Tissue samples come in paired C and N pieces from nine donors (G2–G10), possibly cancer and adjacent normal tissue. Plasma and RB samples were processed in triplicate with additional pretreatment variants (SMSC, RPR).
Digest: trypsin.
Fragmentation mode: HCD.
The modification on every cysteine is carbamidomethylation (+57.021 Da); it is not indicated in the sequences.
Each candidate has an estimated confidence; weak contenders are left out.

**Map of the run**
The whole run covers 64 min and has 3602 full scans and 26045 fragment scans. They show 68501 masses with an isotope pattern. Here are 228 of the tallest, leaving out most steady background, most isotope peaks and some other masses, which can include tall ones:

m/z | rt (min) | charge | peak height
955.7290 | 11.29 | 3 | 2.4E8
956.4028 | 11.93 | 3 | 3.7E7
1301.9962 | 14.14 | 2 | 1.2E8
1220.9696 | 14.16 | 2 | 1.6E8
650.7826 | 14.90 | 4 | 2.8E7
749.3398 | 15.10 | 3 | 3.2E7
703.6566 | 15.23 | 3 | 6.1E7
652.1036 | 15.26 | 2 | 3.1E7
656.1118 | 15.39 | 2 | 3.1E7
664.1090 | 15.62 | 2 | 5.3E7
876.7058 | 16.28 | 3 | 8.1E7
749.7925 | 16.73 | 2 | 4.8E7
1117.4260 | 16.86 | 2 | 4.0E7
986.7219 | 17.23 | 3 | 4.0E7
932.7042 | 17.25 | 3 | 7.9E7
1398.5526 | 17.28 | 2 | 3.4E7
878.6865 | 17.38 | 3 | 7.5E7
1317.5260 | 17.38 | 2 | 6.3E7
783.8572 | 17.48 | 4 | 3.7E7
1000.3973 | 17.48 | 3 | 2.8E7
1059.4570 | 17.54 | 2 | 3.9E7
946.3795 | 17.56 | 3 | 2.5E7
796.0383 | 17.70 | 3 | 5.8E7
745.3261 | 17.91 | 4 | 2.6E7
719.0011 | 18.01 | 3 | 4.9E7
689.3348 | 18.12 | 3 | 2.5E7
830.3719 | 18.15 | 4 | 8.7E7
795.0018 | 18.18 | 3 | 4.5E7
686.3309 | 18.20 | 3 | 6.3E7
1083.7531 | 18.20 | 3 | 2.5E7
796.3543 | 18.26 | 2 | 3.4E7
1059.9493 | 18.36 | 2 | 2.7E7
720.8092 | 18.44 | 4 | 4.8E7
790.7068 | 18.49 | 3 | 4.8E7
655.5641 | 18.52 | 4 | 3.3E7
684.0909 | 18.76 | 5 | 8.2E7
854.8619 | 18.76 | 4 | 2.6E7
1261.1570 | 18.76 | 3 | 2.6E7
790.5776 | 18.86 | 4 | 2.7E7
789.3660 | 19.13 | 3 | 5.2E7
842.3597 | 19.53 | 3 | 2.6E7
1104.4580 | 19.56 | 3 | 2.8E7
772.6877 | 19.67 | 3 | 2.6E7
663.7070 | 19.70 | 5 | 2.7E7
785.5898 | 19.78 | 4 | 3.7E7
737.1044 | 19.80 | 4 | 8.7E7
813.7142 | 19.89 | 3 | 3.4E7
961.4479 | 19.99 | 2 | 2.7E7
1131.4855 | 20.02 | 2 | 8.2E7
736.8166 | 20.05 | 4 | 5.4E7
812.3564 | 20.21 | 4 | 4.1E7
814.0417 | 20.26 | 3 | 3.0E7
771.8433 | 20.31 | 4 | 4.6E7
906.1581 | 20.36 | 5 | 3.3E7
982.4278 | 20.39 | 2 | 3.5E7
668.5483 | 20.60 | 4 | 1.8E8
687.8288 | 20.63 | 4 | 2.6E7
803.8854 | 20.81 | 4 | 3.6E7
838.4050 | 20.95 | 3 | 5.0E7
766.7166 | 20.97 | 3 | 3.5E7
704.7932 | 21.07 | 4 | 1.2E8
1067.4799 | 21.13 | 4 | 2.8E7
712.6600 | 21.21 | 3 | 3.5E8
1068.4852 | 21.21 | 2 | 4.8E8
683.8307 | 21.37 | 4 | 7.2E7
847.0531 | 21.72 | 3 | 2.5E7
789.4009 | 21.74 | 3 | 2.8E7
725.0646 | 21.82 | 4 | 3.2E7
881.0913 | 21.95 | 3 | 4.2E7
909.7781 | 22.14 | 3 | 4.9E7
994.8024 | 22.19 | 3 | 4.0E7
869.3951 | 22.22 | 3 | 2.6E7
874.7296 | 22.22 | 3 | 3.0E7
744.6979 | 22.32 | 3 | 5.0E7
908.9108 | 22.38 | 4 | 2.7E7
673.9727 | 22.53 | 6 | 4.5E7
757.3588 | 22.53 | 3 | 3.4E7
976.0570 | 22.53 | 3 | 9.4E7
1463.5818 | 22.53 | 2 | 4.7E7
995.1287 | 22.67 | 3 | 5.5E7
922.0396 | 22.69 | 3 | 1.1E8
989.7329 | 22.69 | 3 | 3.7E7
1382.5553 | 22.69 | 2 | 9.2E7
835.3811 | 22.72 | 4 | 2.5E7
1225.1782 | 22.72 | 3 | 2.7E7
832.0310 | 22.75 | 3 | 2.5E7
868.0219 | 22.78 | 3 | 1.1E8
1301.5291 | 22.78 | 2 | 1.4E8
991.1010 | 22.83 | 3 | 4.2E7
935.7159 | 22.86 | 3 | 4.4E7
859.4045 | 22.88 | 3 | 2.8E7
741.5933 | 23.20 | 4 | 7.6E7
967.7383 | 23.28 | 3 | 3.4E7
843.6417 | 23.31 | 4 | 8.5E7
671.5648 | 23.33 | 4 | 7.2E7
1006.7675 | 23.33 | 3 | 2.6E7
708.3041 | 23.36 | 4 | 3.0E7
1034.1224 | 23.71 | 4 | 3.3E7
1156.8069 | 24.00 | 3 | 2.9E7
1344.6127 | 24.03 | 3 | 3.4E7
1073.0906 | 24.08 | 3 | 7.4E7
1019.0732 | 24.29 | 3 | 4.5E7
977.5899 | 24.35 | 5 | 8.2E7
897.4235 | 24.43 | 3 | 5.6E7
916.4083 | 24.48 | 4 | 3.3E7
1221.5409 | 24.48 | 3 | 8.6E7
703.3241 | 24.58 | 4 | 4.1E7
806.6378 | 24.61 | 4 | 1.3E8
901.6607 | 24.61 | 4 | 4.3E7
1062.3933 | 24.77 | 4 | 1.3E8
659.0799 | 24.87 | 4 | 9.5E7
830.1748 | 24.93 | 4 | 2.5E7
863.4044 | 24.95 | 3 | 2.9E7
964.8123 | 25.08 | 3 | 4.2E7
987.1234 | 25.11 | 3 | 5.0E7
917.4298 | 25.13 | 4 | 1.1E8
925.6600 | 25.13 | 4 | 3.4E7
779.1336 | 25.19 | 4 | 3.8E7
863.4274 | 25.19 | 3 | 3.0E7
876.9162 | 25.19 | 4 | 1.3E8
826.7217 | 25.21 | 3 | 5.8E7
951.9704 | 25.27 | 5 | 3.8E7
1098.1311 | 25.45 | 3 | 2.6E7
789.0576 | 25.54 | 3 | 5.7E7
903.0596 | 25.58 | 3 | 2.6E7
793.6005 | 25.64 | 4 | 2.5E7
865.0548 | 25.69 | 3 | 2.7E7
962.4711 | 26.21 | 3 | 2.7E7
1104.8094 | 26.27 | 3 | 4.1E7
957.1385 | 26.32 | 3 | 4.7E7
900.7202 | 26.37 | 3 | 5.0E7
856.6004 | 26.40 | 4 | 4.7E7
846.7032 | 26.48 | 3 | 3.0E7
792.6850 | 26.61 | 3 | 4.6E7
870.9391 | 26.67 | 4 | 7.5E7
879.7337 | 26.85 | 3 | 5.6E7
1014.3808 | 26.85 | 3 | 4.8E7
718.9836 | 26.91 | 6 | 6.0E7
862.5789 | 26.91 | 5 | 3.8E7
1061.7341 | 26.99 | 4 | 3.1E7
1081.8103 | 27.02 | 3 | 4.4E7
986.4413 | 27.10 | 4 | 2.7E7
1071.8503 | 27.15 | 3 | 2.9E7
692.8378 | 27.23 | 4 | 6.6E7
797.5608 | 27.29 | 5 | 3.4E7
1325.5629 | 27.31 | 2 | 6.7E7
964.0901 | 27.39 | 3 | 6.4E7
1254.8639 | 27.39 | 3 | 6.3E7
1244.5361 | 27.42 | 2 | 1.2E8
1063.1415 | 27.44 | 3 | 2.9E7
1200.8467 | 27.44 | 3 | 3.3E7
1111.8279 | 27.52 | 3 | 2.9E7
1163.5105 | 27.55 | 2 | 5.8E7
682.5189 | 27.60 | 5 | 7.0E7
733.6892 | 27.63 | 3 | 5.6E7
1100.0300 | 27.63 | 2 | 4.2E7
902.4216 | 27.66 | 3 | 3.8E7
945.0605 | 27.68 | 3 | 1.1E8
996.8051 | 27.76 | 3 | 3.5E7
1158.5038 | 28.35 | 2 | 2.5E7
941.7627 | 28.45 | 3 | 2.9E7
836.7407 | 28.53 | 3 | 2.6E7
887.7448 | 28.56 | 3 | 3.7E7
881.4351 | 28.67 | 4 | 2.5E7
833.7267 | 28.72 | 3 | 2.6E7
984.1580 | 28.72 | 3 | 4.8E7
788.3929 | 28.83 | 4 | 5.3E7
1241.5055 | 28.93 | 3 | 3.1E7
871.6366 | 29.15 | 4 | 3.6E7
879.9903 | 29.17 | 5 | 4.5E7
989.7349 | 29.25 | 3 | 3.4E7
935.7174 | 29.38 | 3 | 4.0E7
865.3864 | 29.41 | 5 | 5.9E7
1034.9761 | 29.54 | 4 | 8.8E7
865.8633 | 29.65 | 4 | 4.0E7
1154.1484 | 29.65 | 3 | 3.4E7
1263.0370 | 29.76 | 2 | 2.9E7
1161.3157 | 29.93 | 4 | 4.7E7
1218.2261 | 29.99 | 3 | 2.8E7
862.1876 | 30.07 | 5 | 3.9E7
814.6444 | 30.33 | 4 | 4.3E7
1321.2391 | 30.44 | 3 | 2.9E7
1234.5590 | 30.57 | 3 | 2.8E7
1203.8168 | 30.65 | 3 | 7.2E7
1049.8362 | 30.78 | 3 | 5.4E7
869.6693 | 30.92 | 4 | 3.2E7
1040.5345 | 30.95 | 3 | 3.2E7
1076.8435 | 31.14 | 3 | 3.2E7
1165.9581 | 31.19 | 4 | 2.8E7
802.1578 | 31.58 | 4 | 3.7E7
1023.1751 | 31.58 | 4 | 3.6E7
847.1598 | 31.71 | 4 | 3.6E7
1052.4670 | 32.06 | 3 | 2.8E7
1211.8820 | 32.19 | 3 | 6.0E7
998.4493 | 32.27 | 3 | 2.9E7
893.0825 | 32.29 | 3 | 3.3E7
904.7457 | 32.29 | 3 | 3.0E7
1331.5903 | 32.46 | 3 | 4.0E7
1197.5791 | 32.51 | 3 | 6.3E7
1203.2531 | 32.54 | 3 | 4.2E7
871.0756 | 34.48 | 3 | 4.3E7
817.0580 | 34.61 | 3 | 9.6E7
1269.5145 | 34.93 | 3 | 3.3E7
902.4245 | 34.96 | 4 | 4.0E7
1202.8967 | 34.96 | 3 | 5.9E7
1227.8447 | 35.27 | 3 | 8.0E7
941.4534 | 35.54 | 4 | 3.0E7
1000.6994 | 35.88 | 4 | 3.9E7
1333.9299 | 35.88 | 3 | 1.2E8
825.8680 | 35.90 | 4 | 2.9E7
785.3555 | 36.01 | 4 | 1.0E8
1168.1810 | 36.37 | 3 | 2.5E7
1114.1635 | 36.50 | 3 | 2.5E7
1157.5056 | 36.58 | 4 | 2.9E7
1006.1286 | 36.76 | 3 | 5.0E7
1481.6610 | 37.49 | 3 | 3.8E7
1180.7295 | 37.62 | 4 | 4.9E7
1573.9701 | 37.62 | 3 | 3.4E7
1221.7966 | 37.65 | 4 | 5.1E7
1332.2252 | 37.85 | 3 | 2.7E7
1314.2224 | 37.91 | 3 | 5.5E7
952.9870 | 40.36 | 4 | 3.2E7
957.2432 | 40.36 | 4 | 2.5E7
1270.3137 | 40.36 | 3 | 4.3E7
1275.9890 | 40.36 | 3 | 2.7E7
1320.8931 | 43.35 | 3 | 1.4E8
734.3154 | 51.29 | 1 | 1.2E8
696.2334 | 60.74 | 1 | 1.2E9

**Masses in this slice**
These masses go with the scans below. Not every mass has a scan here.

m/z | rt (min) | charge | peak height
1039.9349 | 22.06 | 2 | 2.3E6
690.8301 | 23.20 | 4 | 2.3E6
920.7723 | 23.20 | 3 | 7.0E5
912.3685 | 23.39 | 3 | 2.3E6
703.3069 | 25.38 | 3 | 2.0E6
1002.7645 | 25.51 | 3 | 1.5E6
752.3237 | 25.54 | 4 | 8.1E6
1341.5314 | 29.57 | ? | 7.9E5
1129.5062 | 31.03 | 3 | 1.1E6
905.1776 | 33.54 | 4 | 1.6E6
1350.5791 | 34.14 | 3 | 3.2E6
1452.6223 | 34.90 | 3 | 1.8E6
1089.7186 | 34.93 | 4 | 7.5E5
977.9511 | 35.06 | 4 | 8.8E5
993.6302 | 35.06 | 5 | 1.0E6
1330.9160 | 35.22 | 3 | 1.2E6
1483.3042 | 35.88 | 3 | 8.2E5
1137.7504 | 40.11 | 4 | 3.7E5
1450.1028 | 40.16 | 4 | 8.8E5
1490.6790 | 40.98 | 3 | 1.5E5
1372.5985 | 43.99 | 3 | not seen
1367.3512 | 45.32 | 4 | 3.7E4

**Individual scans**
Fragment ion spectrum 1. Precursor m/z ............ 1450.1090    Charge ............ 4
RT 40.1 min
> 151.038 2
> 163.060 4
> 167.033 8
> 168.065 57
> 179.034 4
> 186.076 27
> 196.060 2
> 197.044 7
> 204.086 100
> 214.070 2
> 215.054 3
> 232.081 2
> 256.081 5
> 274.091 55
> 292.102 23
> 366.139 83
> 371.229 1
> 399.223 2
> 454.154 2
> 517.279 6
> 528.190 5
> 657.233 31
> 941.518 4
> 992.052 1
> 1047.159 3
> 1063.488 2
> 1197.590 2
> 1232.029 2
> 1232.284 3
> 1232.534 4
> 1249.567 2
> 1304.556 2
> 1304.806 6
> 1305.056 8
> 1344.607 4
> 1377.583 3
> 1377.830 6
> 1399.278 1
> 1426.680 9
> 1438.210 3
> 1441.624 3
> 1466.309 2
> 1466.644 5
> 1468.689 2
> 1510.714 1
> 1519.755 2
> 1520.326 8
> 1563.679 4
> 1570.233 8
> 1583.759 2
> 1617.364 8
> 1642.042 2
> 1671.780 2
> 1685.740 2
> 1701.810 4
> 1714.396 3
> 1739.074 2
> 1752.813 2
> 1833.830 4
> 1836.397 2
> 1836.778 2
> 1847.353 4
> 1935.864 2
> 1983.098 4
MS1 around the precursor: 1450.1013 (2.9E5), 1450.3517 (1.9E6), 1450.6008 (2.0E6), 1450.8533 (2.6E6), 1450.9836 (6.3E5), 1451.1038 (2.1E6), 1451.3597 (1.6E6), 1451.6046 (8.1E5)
Best match: unknown

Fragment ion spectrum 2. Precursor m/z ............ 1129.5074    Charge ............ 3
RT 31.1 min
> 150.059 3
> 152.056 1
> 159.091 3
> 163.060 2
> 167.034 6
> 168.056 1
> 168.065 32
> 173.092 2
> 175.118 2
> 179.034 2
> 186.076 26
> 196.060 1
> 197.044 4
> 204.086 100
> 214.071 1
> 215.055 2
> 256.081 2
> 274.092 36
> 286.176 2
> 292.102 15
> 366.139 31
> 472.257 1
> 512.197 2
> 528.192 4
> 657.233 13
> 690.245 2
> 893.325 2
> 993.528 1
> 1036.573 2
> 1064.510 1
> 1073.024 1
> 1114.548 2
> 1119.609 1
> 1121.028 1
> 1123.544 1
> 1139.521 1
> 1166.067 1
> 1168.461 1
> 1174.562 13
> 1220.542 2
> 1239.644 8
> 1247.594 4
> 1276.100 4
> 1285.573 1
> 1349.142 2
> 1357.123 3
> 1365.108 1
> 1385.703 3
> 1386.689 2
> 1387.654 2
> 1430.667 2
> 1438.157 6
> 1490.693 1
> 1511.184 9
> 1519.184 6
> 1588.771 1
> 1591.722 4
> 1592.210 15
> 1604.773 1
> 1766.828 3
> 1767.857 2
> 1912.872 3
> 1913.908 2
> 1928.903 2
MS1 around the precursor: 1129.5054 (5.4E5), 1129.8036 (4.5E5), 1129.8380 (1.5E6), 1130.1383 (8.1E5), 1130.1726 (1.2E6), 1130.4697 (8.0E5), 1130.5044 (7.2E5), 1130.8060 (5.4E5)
Best match: TALWVATDHNMDNTSTVLR, glycosylated (about 1241 Da of glycan, composition uncertain)
Est. probability: 90%
Peak identities: imm W (159.091); ox HexNAc-2H2O (168.065); b2+ (173.092); y1+ (175.118); ox HexNAc-H2O (186.076); ox HexNAc (204.086); b3+ (286.176); ox HexHexNAc (366.139); b4+ (472.257); ox HexHexNAcFuc (512.197); ox Hex2HexNAc (528.192); Y0++ (1073.024); Y1++ (1174.562); Y1+Fuc++ (1247.594); Y2++ (1276.100); Y2+Fuc++ (1349.142); Y3++ (1357.123); Y4++ (1438.157); Y5++ (1519.184)

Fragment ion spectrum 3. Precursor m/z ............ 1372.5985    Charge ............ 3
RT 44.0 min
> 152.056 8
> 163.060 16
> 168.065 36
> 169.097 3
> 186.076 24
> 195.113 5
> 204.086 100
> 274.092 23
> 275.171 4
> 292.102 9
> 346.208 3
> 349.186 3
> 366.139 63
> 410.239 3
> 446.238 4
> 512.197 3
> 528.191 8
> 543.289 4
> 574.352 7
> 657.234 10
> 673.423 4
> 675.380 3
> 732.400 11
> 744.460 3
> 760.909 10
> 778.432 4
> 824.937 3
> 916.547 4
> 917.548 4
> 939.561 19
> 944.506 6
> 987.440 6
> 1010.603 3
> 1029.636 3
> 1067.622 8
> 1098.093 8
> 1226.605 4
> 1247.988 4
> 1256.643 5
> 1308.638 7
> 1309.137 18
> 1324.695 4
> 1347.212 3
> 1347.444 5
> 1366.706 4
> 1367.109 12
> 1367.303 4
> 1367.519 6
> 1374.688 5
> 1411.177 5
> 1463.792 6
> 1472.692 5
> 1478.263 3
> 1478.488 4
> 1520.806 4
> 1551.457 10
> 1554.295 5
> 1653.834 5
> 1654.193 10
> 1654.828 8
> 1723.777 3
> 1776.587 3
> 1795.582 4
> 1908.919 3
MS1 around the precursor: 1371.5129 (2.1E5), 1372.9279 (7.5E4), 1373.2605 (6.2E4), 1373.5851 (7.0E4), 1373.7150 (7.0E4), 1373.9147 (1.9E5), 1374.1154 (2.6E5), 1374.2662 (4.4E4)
Best match: no confident match

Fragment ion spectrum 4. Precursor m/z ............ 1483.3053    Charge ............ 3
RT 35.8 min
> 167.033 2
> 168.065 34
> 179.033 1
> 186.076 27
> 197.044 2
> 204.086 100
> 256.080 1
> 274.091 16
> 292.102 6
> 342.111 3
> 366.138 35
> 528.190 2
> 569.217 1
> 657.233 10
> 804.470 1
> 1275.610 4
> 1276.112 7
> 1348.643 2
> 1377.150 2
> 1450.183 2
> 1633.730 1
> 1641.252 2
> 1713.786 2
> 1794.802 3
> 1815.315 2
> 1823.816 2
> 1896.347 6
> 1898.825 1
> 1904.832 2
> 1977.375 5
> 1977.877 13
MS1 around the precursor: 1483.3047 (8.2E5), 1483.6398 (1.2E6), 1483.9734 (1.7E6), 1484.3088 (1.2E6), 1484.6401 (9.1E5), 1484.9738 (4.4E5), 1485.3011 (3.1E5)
Best match: no confident match

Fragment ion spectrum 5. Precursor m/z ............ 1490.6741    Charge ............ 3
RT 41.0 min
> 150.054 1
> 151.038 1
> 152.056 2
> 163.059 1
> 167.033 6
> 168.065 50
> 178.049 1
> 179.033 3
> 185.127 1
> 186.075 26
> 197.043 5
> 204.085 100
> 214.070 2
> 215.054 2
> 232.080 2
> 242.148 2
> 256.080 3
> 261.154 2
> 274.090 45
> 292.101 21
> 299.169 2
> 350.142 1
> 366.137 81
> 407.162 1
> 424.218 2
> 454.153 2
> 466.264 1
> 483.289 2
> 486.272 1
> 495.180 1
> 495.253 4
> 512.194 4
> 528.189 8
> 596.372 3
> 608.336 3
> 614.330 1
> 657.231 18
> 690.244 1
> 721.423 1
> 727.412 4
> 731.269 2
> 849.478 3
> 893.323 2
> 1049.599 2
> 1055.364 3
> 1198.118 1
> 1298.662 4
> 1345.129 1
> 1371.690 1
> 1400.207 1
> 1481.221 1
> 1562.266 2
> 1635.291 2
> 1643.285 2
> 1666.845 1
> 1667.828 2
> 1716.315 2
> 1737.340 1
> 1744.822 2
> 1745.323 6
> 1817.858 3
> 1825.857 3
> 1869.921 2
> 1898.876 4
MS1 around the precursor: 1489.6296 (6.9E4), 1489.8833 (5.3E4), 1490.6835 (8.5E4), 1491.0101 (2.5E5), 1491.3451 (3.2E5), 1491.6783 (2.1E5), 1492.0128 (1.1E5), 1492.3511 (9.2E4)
Best match: AIIQGLMPDQNYTVQIIAYNK with an N-glycan of about 2077 Da, composition not settled
Est. probability: 90%
Peak identities: ox HexNAc-2H2O (168.065); b2+ (185.127); ox HexNAc-H2O (186.075); ox HexNAc (204.085); internal-IQ (242.148); y2+ (261.154); internal-IQG (299.169); ox HexHexNAc (366.137); y3+ (424.218); b5-NH3+ (466.264); b5+ (483.289); y4+ (495.253); ox HexHexNAcFuc (512.194); ox Hex2HexNAc (528.189); b6+ (596.372); y5+ (608.336); y6+ (721.423); b7+ (727.412); y7+ (849.478); y9+ (1049.599); Y1++ (1298.662); Y1+Fuc++ (1371.690); Y2++ (1400.207); Y3++ (1481.221); Y4++ (1562.266); Y5++ (1643.285); y14+ (1666.845)

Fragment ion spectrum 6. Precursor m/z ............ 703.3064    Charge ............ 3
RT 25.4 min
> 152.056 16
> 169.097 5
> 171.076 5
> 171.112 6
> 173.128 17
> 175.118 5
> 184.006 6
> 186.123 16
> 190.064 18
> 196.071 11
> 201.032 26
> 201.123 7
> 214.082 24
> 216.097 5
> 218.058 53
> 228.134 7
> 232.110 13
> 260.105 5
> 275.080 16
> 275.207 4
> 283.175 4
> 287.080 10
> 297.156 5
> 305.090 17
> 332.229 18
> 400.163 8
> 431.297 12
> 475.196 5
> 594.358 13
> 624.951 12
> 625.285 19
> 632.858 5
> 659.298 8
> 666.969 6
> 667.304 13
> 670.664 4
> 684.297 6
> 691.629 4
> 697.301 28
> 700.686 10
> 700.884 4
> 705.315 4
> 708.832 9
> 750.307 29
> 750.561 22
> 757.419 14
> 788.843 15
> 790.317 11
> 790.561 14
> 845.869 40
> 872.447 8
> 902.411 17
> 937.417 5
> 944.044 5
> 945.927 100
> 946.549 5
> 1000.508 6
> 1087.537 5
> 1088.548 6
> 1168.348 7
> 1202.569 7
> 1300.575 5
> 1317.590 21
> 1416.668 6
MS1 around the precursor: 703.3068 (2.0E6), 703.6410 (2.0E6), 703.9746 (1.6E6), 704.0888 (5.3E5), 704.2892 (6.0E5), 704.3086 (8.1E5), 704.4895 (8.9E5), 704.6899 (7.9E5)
Best match: GCSLNCVDDSQDYYVGKK
Est. probability: 99%
Peak identities: internal-SL-CO (173.128); internal-GK (186.123); a2+ (190.064); internal-SL (201.123); internal-SQ (216.097); b2+ (218.058); internal-LN (228.134); internal-CV-CO (232.110); internal-CV (260.105); internal-NC (275.080); y2+ (275.207); b3-H2O+ (287.080); b3+ (305.090); y3+ (332.229); b4-H2O+ (400.163); y4+ (431.297); internal-CSLN (475.196); y5+ (594.358); y11++ (659.298); y17+++ (684.297); p-H2O+++ (697.301); y12++ (708.832); y6+ (757.419); y13++ (788.843); y14++ (845.869); y7+ (872.447); y15++ (902.411); y16-NH3++ (937.417); y16++ (945.927); y8+ (1000.508); y9+ (1087.537); y9+ isotope (1088.548); y10+ (1202.569); y11-NH3+ (1300.575); y11+ (1317.590); y12+ (1416.668)

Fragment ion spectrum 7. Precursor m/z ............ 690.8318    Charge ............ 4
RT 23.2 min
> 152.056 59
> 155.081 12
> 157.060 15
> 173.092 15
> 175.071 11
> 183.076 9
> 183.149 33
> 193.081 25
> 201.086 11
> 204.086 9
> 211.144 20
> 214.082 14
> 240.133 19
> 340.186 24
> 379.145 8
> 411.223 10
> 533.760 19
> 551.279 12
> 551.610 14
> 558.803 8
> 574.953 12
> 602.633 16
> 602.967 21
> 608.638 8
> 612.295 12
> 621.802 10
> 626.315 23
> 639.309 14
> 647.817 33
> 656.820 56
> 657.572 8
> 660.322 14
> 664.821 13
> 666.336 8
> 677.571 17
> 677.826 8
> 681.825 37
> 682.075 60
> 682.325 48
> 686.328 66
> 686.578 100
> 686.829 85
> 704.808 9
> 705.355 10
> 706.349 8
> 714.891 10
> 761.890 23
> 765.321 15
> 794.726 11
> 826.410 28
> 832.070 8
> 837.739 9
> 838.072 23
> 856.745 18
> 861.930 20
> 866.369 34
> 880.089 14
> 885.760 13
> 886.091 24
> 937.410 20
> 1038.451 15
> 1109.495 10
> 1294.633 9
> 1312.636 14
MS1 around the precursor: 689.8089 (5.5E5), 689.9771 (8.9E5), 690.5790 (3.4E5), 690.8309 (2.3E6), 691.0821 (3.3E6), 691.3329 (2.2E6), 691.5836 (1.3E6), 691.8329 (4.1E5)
Best match: EKKPAEQAEETAPIEATATKEEEGSS
Est. probability: 90%
Peak identities: internal-TA-H2O (155.081); internal-TA (173.092); y2-H2O+ (175.071); internal-AE-H2O (183.076); internal-PI-CO (183.149); y2+ (193.081); internal-AE (201.086); internal-PI (211.144); b2-H2O+ (240.133); internal-PIE (340.186); y4+ (379.145); internal-APIE (411.223); b15+++ (551.279); b15+++ isotope (551.610); b16+++ (574.953); b17+++ (608.638); b11-H2O++ (612.295); b12-H2O++ (647.817); b12++ (656.820); p-H2O++++ (686.328); p-NH3++++ (686.578); p-NH3++++ isotope (686.829); b14++ (761.890); y7+ (765.321); b22+++ (794.726); b15++ (826.410); b23+++ (837.739); b23+++ isotope (838.072); b24+++ (856.745); b16++ (861.930); y8+ (866.369); b25+++ (885.760); b25+++ isotope (886.091); y9+ (937.410); y10+ (1038.451); y11+ (1109.495); b12-H2O+ (1294.633); b12+ (1312.636)

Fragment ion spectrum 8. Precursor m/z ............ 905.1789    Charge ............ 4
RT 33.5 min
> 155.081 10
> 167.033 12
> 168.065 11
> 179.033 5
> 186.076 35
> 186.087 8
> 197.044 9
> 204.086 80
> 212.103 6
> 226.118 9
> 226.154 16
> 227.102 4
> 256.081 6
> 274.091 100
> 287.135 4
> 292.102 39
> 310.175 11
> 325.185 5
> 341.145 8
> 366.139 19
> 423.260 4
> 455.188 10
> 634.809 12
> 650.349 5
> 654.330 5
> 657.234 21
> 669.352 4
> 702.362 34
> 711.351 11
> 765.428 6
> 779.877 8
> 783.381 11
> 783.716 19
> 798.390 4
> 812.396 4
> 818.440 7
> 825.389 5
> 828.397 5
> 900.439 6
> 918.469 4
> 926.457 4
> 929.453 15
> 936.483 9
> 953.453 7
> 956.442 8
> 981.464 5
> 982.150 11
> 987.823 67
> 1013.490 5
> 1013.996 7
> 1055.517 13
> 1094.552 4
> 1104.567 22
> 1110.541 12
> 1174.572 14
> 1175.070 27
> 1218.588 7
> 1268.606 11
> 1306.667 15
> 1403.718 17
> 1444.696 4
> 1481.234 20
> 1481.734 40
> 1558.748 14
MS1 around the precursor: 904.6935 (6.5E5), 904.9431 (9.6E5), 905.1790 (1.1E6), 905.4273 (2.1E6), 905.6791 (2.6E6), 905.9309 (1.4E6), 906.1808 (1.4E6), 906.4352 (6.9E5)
Best match: GQTPKPEPTPAPQDNPPVTEDGWVIYK and O-linked sugar of composition HexNAc1Hex1NeuAc1 (+656.228 Da), position not fixed by the fragments
Est. probability: 90%
Peak identities: ox HexNAc-2H2O (168.065); ox HexNAc-H2O (186.076); b2+ (186.087); ox HexNAc (204.086); internal-NP (212.103); internal-PQ (226.118); internal-PK (226.154); internal-PE (227.102); ox NeuAc-H2O (274.091); b3+ (287.135); ox NeuAc (292.102); y2+ (310.175); internal-PQD (341.145); ox HexHexNAc (366.139); y3+ (423.260); internal-PQDN (455.188); internal-PKPEPT (650.349); ox HexHexNAcNeuAc (657.234); y12++ (702.362); y6+ (765.428); b15++ (779.877); b16++ (828.397); b9-H2O+ (918.469); b18++ (926.457); y16++ (929.453); b9+ (936.483); Y0+++ (987.823); y18++ (1013.490); y18++ isotope (1013.996); y19-NH3++ (1055.517); b11+ (1104.567); y9+ (1110.541); y11+ (1306.667); y12+ (1403.718); b14+ (1444.696); Y0++ (1481.234); Y0++ isotope (1481.734); b15+ (1558.748)

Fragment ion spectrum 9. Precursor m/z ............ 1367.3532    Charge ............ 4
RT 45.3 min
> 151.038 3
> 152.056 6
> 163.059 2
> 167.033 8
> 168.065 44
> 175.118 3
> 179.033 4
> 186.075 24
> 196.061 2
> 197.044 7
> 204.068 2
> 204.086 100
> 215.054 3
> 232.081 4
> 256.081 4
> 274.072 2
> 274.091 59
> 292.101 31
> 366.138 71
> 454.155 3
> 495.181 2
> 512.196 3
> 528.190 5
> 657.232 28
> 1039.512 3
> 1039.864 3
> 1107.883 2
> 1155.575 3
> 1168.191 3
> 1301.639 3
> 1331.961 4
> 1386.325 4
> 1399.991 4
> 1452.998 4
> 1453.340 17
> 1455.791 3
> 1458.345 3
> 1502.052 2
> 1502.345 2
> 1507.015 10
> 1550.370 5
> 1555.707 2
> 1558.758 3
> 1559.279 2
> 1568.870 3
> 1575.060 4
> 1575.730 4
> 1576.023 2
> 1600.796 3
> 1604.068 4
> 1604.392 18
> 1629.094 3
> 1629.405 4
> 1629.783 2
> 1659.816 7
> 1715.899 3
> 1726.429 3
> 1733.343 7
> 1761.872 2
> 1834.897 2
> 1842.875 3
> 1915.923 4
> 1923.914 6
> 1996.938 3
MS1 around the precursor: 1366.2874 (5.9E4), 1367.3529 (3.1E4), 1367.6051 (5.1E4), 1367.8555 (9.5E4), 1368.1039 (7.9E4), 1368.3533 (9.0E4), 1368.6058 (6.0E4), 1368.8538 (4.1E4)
Best match: unassigned

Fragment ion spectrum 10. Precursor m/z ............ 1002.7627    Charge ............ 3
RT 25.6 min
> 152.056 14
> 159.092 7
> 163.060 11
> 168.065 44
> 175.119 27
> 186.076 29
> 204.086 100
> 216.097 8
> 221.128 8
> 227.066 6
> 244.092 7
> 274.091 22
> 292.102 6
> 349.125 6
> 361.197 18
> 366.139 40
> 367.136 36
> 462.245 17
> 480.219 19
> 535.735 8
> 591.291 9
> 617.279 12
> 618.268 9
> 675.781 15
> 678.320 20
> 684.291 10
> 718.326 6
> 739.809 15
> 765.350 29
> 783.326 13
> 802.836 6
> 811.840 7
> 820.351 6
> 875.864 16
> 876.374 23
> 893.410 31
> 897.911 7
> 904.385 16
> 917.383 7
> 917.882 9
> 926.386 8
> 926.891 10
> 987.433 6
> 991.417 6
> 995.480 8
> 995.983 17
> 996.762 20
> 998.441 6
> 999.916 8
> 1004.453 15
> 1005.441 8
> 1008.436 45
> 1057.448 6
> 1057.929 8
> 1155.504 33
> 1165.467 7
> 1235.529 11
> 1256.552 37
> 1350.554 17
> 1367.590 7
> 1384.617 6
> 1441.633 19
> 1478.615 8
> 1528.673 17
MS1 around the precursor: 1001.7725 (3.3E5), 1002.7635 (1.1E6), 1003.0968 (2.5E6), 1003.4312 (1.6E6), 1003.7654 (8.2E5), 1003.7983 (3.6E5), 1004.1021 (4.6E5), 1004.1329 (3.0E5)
Best match: DNHIHTADTTEDQSGQTFDQSSETWR
Est. probability: 99%
Peak identities: imm W (159.092); y1+ (175.119); internal-QS (216.097); internal-DQ (244.092); b3-H2O+ (349.125); y2+ (361.197); b3+ (367.136); y3+ (462.245); b4+ (480.219); y4+ (591.291); b5+ (617.279); b11++ (618.268); b12++ (675.781); y5+ (678.320); y11-NH3++ (684.291); b6+ (718.326); b13++ (739.809); y6+ (765.350); b14++ (783.326); b15-H2O++ (802.836); b15++ (811.840); y14-NH3++ (820.351); b16++ (875.864); b16++ isotope (876.374); y7+ (893.410); b8+ (904.385); b17-H2O++ (917.383); b17-NH3++ (917.882); b17++ (926.386); b17++ isotope (926.891); b9-H2O+ (987.433); y8-NH3+ (991.417); p-H2O+++ (996.762); b18++ (999.916); b9+ (1005.441); y8+ (1008.436); y9+ (1155.504); b11+ (1235.529); y10+ (1256.552); b12+ (1350.554); y11-NH3+ (1367.590); y11+ (1384.617); y12+ (1441.633); b13+ (1478.615); y13+ (1528.673)

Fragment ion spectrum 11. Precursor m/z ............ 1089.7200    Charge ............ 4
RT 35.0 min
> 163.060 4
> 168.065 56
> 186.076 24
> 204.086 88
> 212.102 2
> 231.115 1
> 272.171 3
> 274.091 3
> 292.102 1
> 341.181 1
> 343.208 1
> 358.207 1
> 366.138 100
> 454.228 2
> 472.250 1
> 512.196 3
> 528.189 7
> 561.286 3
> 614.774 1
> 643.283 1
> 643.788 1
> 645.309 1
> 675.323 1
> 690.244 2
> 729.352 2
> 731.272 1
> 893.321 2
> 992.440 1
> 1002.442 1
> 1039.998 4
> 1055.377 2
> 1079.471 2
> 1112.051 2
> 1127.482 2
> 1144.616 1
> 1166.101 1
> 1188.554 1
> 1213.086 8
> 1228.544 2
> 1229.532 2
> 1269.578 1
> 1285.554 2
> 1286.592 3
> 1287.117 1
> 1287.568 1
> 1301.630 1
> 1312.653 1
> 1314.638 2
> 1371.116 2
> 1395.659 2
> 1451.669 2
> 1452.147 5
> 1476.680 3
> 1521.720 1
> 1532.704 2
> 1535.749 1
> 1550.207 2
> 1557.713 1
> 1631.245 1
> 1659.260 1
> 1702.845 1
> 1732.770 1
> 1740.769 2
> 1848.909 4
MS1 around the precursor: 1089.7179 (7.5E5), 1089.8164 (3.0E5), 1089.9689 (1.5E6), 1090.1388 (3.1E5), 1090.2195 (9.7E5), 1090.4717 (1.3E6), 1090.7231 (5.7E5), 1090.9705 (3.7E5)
Best match: VMYTTQGGGEAWGISVLNPNK with an N-glycan of about 2134 Da, composition not settled
Est. probability: 90%
Peak identities: ox HexNAc-2H2O (168.065); ox HexNAc-H2O (186.076); ox HexNAc (204.086); internal-NP (212.102); b2+ (231.115); y3-NH3+ (341.181); y3+ (358.207); ox HexHexNAc (366.138); y4+ (472.250); ox HexHexNAcFuc (512.196); ox Hex2HexNAc (528.189); Y1++ (1213.086); Y2++ (1314.638); Y3++ (1395.659); b14+ (1451.669); Y4++ (1476.680); Y5++ (1557.713)

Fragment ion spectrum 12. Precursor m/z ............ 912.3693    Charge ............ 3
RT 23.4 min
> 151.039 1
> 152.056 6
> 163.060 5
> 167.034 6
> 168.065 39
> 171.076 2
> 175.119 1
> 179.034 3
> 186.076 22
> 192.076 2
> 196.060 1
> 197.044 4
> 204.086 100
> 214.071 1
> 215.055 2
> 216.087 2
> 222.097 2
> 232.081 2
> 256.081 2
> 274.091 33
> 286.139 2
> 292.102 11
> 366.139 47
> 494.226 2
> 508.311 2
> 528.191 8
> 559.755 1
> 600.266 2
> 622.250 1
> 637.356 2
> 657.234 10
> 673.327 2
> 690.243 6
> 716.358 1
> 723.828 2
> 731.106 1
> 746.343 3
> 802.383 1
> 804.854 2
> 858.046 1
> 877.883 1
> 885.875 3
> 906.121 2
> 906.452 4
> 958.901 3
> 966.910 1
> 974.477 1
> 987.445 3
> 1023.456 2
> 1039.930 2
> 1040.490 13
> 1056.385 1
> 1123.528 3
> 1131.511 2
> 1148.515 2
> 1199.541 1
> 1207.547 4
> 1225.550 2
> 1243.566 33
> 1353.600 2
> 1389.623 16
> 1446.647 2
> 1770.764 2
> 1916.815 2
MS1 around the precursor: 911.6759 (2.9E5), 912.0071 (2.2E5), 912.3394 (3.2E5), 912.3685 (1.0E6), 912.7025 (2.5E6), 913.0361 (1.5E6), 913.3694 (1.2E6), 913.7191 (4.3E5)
Best match: N[Glycan:HexNAc3Hex4Fuc1NeuAc1]SSDETFLK
Est. probability: 90%
Peak identities: ox HexNAc-2H2O (168.065); ox HexNAc-H2O (186.076); ox HexNAc (204.086); ox NeuAc-H2O (274.091); ox NeuAc (292.102); ox HexHexNAc (366.139); y4+ (508.311); ox Hex2HexNAc (528.191); y5+ (637.356); ox HexHexNAcNeuAc (657.234); Y2++ (723.828); Y3++ (804.854); Y4++ (885.875); Y5++ (966.910); Y0+ (1040.490); Y1+ (1243.566); Y1+Fuc+ (1389.623); Y2+ (1446.647); Y4+ (1770.764)

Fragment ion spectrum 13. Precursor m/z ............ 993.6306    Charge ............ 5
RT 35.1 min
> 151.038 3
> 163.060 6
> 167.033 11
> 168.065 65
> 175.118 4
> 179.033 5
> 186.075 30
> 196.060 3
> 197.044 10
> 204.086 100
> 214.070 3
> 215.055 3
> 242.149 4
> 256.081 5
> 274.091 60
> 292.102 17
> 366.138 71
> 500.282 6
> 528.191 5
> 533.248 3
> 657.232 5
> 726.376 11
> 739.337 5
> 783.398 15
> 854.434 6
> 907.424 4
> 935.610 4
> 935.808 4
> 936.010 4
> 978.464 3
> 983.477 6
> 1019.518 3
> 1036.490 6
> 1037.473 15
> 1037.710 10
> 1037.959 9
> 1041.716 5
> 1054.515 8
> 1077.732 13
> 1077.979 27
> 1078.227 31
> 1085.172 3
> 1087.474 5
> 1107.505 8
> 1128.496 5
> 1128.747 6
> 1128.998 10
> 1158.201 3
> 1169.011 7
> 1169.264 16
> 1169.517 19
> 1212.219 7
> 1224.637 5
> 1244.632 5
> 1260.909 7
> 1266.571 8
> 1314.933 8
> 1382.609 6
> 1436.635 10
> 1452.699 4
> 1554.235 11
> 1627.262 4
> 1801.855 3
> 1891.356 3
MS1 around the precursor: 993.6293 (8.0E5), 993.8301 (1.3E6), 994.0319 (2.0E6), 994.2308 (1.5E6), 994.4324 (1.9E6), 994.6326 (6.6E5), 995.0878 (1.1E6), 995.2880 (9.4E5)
Best match: IQGEEIVFHDLN[Glycan:HexNAc4Hex5Fuc1NeuAc1]LTAHGISHCPTCR
Est. probability: 90%
Peak identities: ox HexNAc-2H2O (168.065); y1+ (175.118); ox HexNAc-H2O (186.075); ox HexNAc (204.086); b2+ (242.149); ox NeuAc-H2O (274.091); ox NeuAc (292.102); ox HexHexNAc (366.138); ox Hex2HexNAc (528.191); y4+ (533.248); ox HexHexNAcNeuAc (657.232); Y1+Fuc+++ (1085.172); y9+ (1087.474); Y3+++ (1158.201); Y4+++ (1212.219); Y0++ (1452.699); Y1++ (1554.235); Y1+Fuc++ (1627.262)

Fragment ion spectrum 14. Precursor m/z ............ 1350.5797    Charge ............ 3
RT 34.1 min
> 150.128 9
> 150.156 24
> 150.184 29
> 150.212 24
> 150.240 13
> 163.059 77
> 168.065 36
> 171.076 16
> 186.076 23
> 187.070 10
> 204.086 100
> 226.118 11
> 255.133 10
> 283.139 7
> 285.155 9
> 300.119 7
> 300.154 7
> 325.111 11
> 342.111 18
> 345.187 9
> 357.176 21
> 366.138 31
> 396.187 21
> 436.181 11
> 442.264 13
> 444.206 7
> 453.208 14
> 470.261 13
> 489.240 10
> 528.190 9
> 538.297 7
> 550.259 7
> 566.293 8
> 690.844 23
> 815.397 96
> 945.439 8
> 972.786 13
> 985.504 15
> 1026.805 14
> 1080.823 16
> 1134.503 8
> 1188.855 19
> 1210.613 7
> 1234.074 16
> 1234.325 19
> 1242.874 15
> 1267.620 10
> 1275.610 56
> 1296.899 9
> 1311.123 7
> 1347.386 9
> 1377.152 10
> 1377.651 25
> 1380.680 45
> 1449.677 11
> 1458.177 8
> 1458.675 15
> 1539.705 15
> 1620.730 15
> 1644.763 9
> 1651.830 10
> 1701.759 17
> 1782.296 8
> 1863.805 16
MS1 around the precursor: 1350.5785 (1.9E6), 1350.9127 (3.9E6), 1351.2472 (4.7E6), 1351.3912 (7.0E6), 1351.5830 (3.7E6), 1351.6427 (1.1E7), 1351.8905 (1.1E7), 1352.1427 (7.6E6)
Best match: unassigned

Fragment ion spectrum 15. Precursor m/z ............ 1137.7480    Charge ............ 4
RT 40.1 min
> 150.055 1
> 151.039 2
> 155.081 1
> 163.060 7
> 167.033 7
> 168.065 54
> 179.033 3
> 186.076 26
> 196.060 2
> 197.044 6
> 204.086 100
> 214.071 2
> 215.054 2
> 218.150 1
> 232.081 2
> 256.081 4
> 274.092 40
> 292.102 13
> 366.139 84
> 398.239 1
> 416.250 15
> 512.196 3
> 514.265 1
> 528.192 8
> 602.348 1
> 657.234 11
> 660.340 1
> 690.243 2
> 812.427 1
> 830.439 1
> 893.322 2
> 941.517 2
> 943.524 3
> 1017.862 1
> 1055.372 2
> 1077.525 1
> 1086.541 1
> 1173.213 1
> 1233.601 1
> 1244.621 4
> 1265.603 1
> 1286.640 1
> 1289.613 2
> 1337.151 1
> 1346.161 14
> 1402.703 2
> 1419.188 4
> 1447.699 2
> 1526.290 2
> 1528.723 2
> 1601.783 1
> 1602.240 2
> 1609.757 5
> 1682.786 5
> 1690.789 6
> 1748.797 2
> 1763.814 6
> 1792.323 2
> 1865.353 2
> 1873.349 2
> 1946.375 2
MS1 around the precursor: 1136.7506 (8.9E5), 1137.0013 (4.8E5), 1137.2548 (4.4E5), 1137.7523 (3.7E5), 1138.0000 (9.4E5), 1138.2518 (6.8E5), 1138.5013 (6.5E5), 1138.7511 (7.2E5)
Best match: GPYTLQGLLGCELGPDN[Glycan:HexNAc4Hex5Fuc1NeuAc1]TSVPTAK
Est. probability: 90%
Peak identities: b2+ (155.081); ox HexNAc-2H2O (168.065); ox HexNAc-H2O (186.076); ox HexNAc (204.086); y2+ (218.150); ox NeuAc-H2O (274.092); ox NeuAc (292.102); ox HexHexNAc (366.139); y4-H2O+ (398.239); y4+ (416.250); ox HexHexNAcFuc (512.196); b5-H2O+ (514.265); ox Hex2HexNAc (528.192); y6+ (602.348); ox HexHexNAcNeuAc (657.234); b6+ (660.340); b8-H2O+ (812.427); b8+ (830.439); b9+ (943.524); y11+ (1086.541); Y0++ (1244.621); b12+ (1289.613); Y1++ (1346.161); b13+ (1402.703); Y1+Fuc++ (1419.188); Y2++ (1447.699); Y4++ (1609.757); Y5++ (1690.789)

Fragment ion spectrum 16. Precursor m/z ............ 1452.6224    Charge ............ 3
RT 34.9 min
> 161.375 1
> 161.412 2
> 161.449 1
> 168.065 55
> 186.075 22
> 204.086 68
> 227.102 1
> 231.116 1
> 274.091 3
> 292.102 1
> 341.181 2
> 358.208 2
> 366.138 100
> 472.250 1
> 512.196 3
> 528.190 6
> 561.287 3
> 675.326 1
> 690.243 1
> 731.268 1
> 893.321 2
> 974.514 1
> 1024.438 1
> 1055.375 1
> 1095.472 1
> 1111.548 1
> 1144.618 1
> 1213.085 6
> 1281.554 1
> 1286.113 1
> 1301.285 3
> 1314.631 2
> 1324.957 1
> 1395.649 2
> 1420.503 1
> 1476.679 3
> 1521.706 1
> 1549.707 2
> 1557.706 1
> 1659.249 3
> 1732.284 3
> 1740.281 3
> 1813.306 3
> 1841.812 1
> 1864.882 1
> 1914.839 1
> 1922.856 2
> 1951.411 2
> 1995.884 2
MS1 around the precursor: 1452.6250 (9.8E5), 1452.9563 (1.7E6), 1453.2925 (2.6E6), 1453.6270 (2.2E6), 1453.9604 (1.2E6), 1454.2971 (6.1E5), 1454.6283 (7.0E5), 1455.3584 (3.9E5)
Best match: VMYTTQGGGEAWGISVLNPNK, glycosylated (about 2134 Da of glycan, composition uncertain)
Est. probability: 90%
Peak identities: ox HexNAc-2H2O (168.065); ox HexNAc-H2O (186.075); ox HexNAc (204.086); b2+ (231.116); y3-NH3+ (341.181); y3+ (358.208); ox HexHexNAc (366.138); y4+ (472.250); ox HexHexNAcFuc (512.196); ox Hex2HexNAc (528.190); b10+ (1024.438); b11+ (1095.472); Y0++ (1111.548); Y1++ (1213.085); b12+ (1281.554); Y1+Fuc++ (1286.113); Y2++ (1314.631); Y3++ (1395.649); Y4++ (1476.679); Y5++ (1557.706); b18+ (1864.882)

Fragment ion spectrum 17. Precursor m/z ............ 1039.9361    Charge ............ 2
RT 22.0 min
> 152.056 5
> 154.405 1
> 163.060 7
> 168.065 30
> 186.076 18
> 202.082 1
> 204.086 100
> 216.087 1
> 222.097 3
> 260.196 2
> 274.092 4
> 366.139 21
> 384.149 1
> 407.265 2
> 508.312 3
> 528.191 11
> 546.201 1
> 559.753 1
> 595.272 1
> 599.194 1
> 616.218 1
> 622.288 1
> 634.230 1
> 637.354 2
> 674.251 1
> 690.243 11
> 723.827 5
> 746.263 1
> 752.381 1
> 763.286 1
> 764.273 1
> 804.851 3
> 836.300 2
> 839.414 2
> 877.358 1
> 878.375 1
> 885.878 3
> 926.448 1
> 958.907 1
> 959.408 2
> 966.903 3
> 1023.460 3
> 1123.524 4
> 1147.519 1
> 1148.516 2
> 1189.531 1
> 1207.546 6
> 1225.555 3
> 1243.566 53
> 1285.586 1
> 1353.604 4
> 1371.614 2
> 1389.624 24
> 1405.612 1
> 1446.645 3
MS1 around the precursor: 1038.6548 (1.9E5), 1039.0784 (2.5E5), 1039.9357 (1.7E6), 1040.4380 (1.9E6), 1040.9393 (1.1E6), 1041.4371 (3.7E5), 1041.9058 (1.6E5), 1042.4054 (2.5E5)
Best match: N[Glycan:HexNAc2Hex3Fuc1]SSDETFLK
Est. probability: 90%
Peak identities: ox HexNAc-2H2O (168.065); ox HexNAc-H2O (186.076); b2+ (202.082); ox HexNAc (204.086); y2+ (260.196); ox HexHexNAc (366.139); y3+ (407.265); y4+ (508.312); ox Hex2HexNAc (528.191); b6-H2O+ (616.218); Y1++ (622.288); b6+ (634.230); y5+ (637.354); Y2++ (723.827); y6+ (752.381); b7-H2O+ (763.286); b7-NH3+ (764.273); Y3++ (804.851); y7+ (839.414); b8-NH3+ (877.358); Y4++ (885.878); y8+ (926.448); Y5++ (966.903); Y1+ (1243.566); Y1+Fuc+ (1389.624); Y2+ (1446.645)

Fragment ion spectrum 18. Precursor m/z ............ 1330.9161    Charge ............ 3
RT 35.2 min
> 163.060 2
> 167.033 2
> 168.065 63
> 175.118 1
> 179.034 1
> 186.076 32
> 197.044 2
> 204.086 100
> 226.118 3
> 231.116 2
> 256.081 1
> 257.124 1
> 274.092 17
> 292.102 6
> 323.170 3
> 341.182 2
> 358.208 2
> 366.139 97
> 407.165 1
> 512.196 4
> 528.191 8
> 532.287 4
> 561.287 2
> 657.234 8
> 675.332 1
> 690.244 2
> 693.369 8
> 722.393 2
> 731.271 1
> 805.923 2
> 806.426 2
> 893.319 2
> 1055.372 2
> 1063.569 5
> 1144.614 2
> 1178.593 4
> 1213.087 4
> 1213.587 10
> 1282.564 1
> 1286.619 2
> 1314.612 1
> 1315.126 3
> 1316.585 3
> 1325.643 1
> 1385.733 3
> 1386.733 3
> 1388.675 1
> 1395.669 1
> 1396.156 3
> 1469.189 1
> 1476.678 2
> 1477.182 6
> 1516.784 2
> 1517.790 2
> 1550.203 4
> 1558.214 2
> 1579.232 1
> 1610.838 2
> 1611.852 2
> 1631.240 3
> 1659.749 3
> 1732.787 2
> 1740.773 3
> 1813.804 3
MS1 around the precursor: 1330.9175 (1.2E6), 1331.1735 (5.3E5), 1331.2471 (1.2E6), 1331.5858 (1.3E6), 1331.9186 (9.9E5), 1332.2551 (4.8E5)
Best match: no peptide assigned

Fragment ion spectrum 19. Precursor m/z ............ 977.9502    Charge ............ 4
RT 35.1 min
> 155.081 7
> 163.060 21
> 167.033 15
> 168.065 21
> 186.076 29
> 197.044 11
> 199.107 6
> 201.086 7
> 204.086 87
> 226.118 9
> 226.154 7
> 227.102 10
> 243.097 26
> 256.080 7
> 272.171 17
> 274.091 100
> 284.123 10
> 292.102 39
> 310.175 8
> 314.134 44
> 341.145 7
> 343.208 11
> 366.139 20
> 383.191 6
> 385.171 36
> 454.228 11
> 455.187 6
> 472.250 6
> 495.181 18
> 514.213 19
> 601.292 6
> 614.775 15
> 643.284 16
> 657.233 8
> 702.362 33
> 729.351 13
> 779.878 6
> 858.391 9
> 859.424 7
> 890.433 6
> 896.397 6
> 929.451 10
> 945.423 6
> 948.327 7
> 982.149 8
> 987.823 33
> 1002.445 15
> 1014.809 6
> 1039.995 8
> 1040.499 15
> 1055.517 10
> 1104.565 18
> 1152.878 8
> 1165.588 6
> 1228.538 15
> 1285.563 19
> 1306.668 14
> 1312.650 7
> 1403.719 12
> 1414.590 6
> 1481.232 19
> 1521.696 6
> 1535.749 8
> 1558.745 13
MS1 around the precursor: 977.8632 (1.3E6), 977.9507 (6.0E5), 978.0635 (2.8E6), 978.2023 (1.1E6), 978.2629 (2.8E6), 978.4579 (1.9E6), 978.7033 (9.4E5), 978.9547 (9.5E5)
Best match: unidentified

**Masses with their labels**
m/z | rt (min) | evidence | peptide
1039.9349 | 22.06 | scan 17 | N[Glycan:HexNAc2Hex3Fuc1]SSDETFLK
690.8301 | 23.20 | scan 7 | EKKPAEQAEETAPIEATATKEEEGSS
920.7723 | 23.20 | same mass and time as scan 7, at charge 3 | EKKPAEQAEETAPIEATATKEEEGSS
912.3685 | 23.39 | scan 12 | N[Glycan:HexNAc3Hex4Fuc1NeuAc1]SSDETFLK
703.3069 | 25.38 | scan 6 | GCSLNCVDDSQDYYVGKK
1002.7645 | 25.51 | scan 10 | DNHIHTADTTEDQSGQTFDQSSETWR
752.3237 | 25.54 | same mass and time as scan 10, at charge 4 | DNHIHTADTTEDQSGQTFDQSSETWR
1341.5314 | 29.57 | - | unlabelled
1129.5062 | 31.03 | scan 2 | TALWVATDHNMDNTSTVLR carrying about 1241 Da of N-glycan of unsettled composition
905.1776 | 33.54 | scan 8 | GQTPKPEPTPAPQDNPPVTEDGWVIYK plus O-linked sugar of composition HexNAc1Hex1NeuAc1 (+656.228 Da), site not determined
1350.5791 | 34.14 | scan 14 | unlabelled
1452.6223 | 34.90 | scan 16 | VMYTTQGGGEAWGISVLNPNK with an N-glycan of about 2134 Da, composition not settled
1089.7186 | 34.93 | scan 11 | VMYTTQGGGEAWGISVLNPNK, glycosylated (about 2134 Da of glycan, composition uncertain)
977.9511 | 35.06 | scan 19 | unlabelled
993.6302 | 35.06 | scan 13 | IQGEEIVFHDLN[Glycan:HexNAc4Hex5Fuc1NeuAc1]LTAHGISHCPTCR
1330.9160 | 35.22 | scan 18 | unlabelled
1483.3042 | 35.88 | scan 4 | unlabelled
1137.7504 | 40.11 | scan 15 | GPYTLQGLLGCELGPDN[Glycan:HexNAc4Hex5Fuc1NeuAc1]TSVPTAK
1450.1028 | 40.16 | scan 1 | unlabelled
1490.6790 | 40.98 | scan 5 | AIIQGLMPDQNYTVQIIAYNK, glycosylated (about 2077 Da of glycan, composition uncertain)
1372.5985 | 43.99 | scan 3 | unlabelled
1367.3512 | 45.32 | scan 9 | unlabelled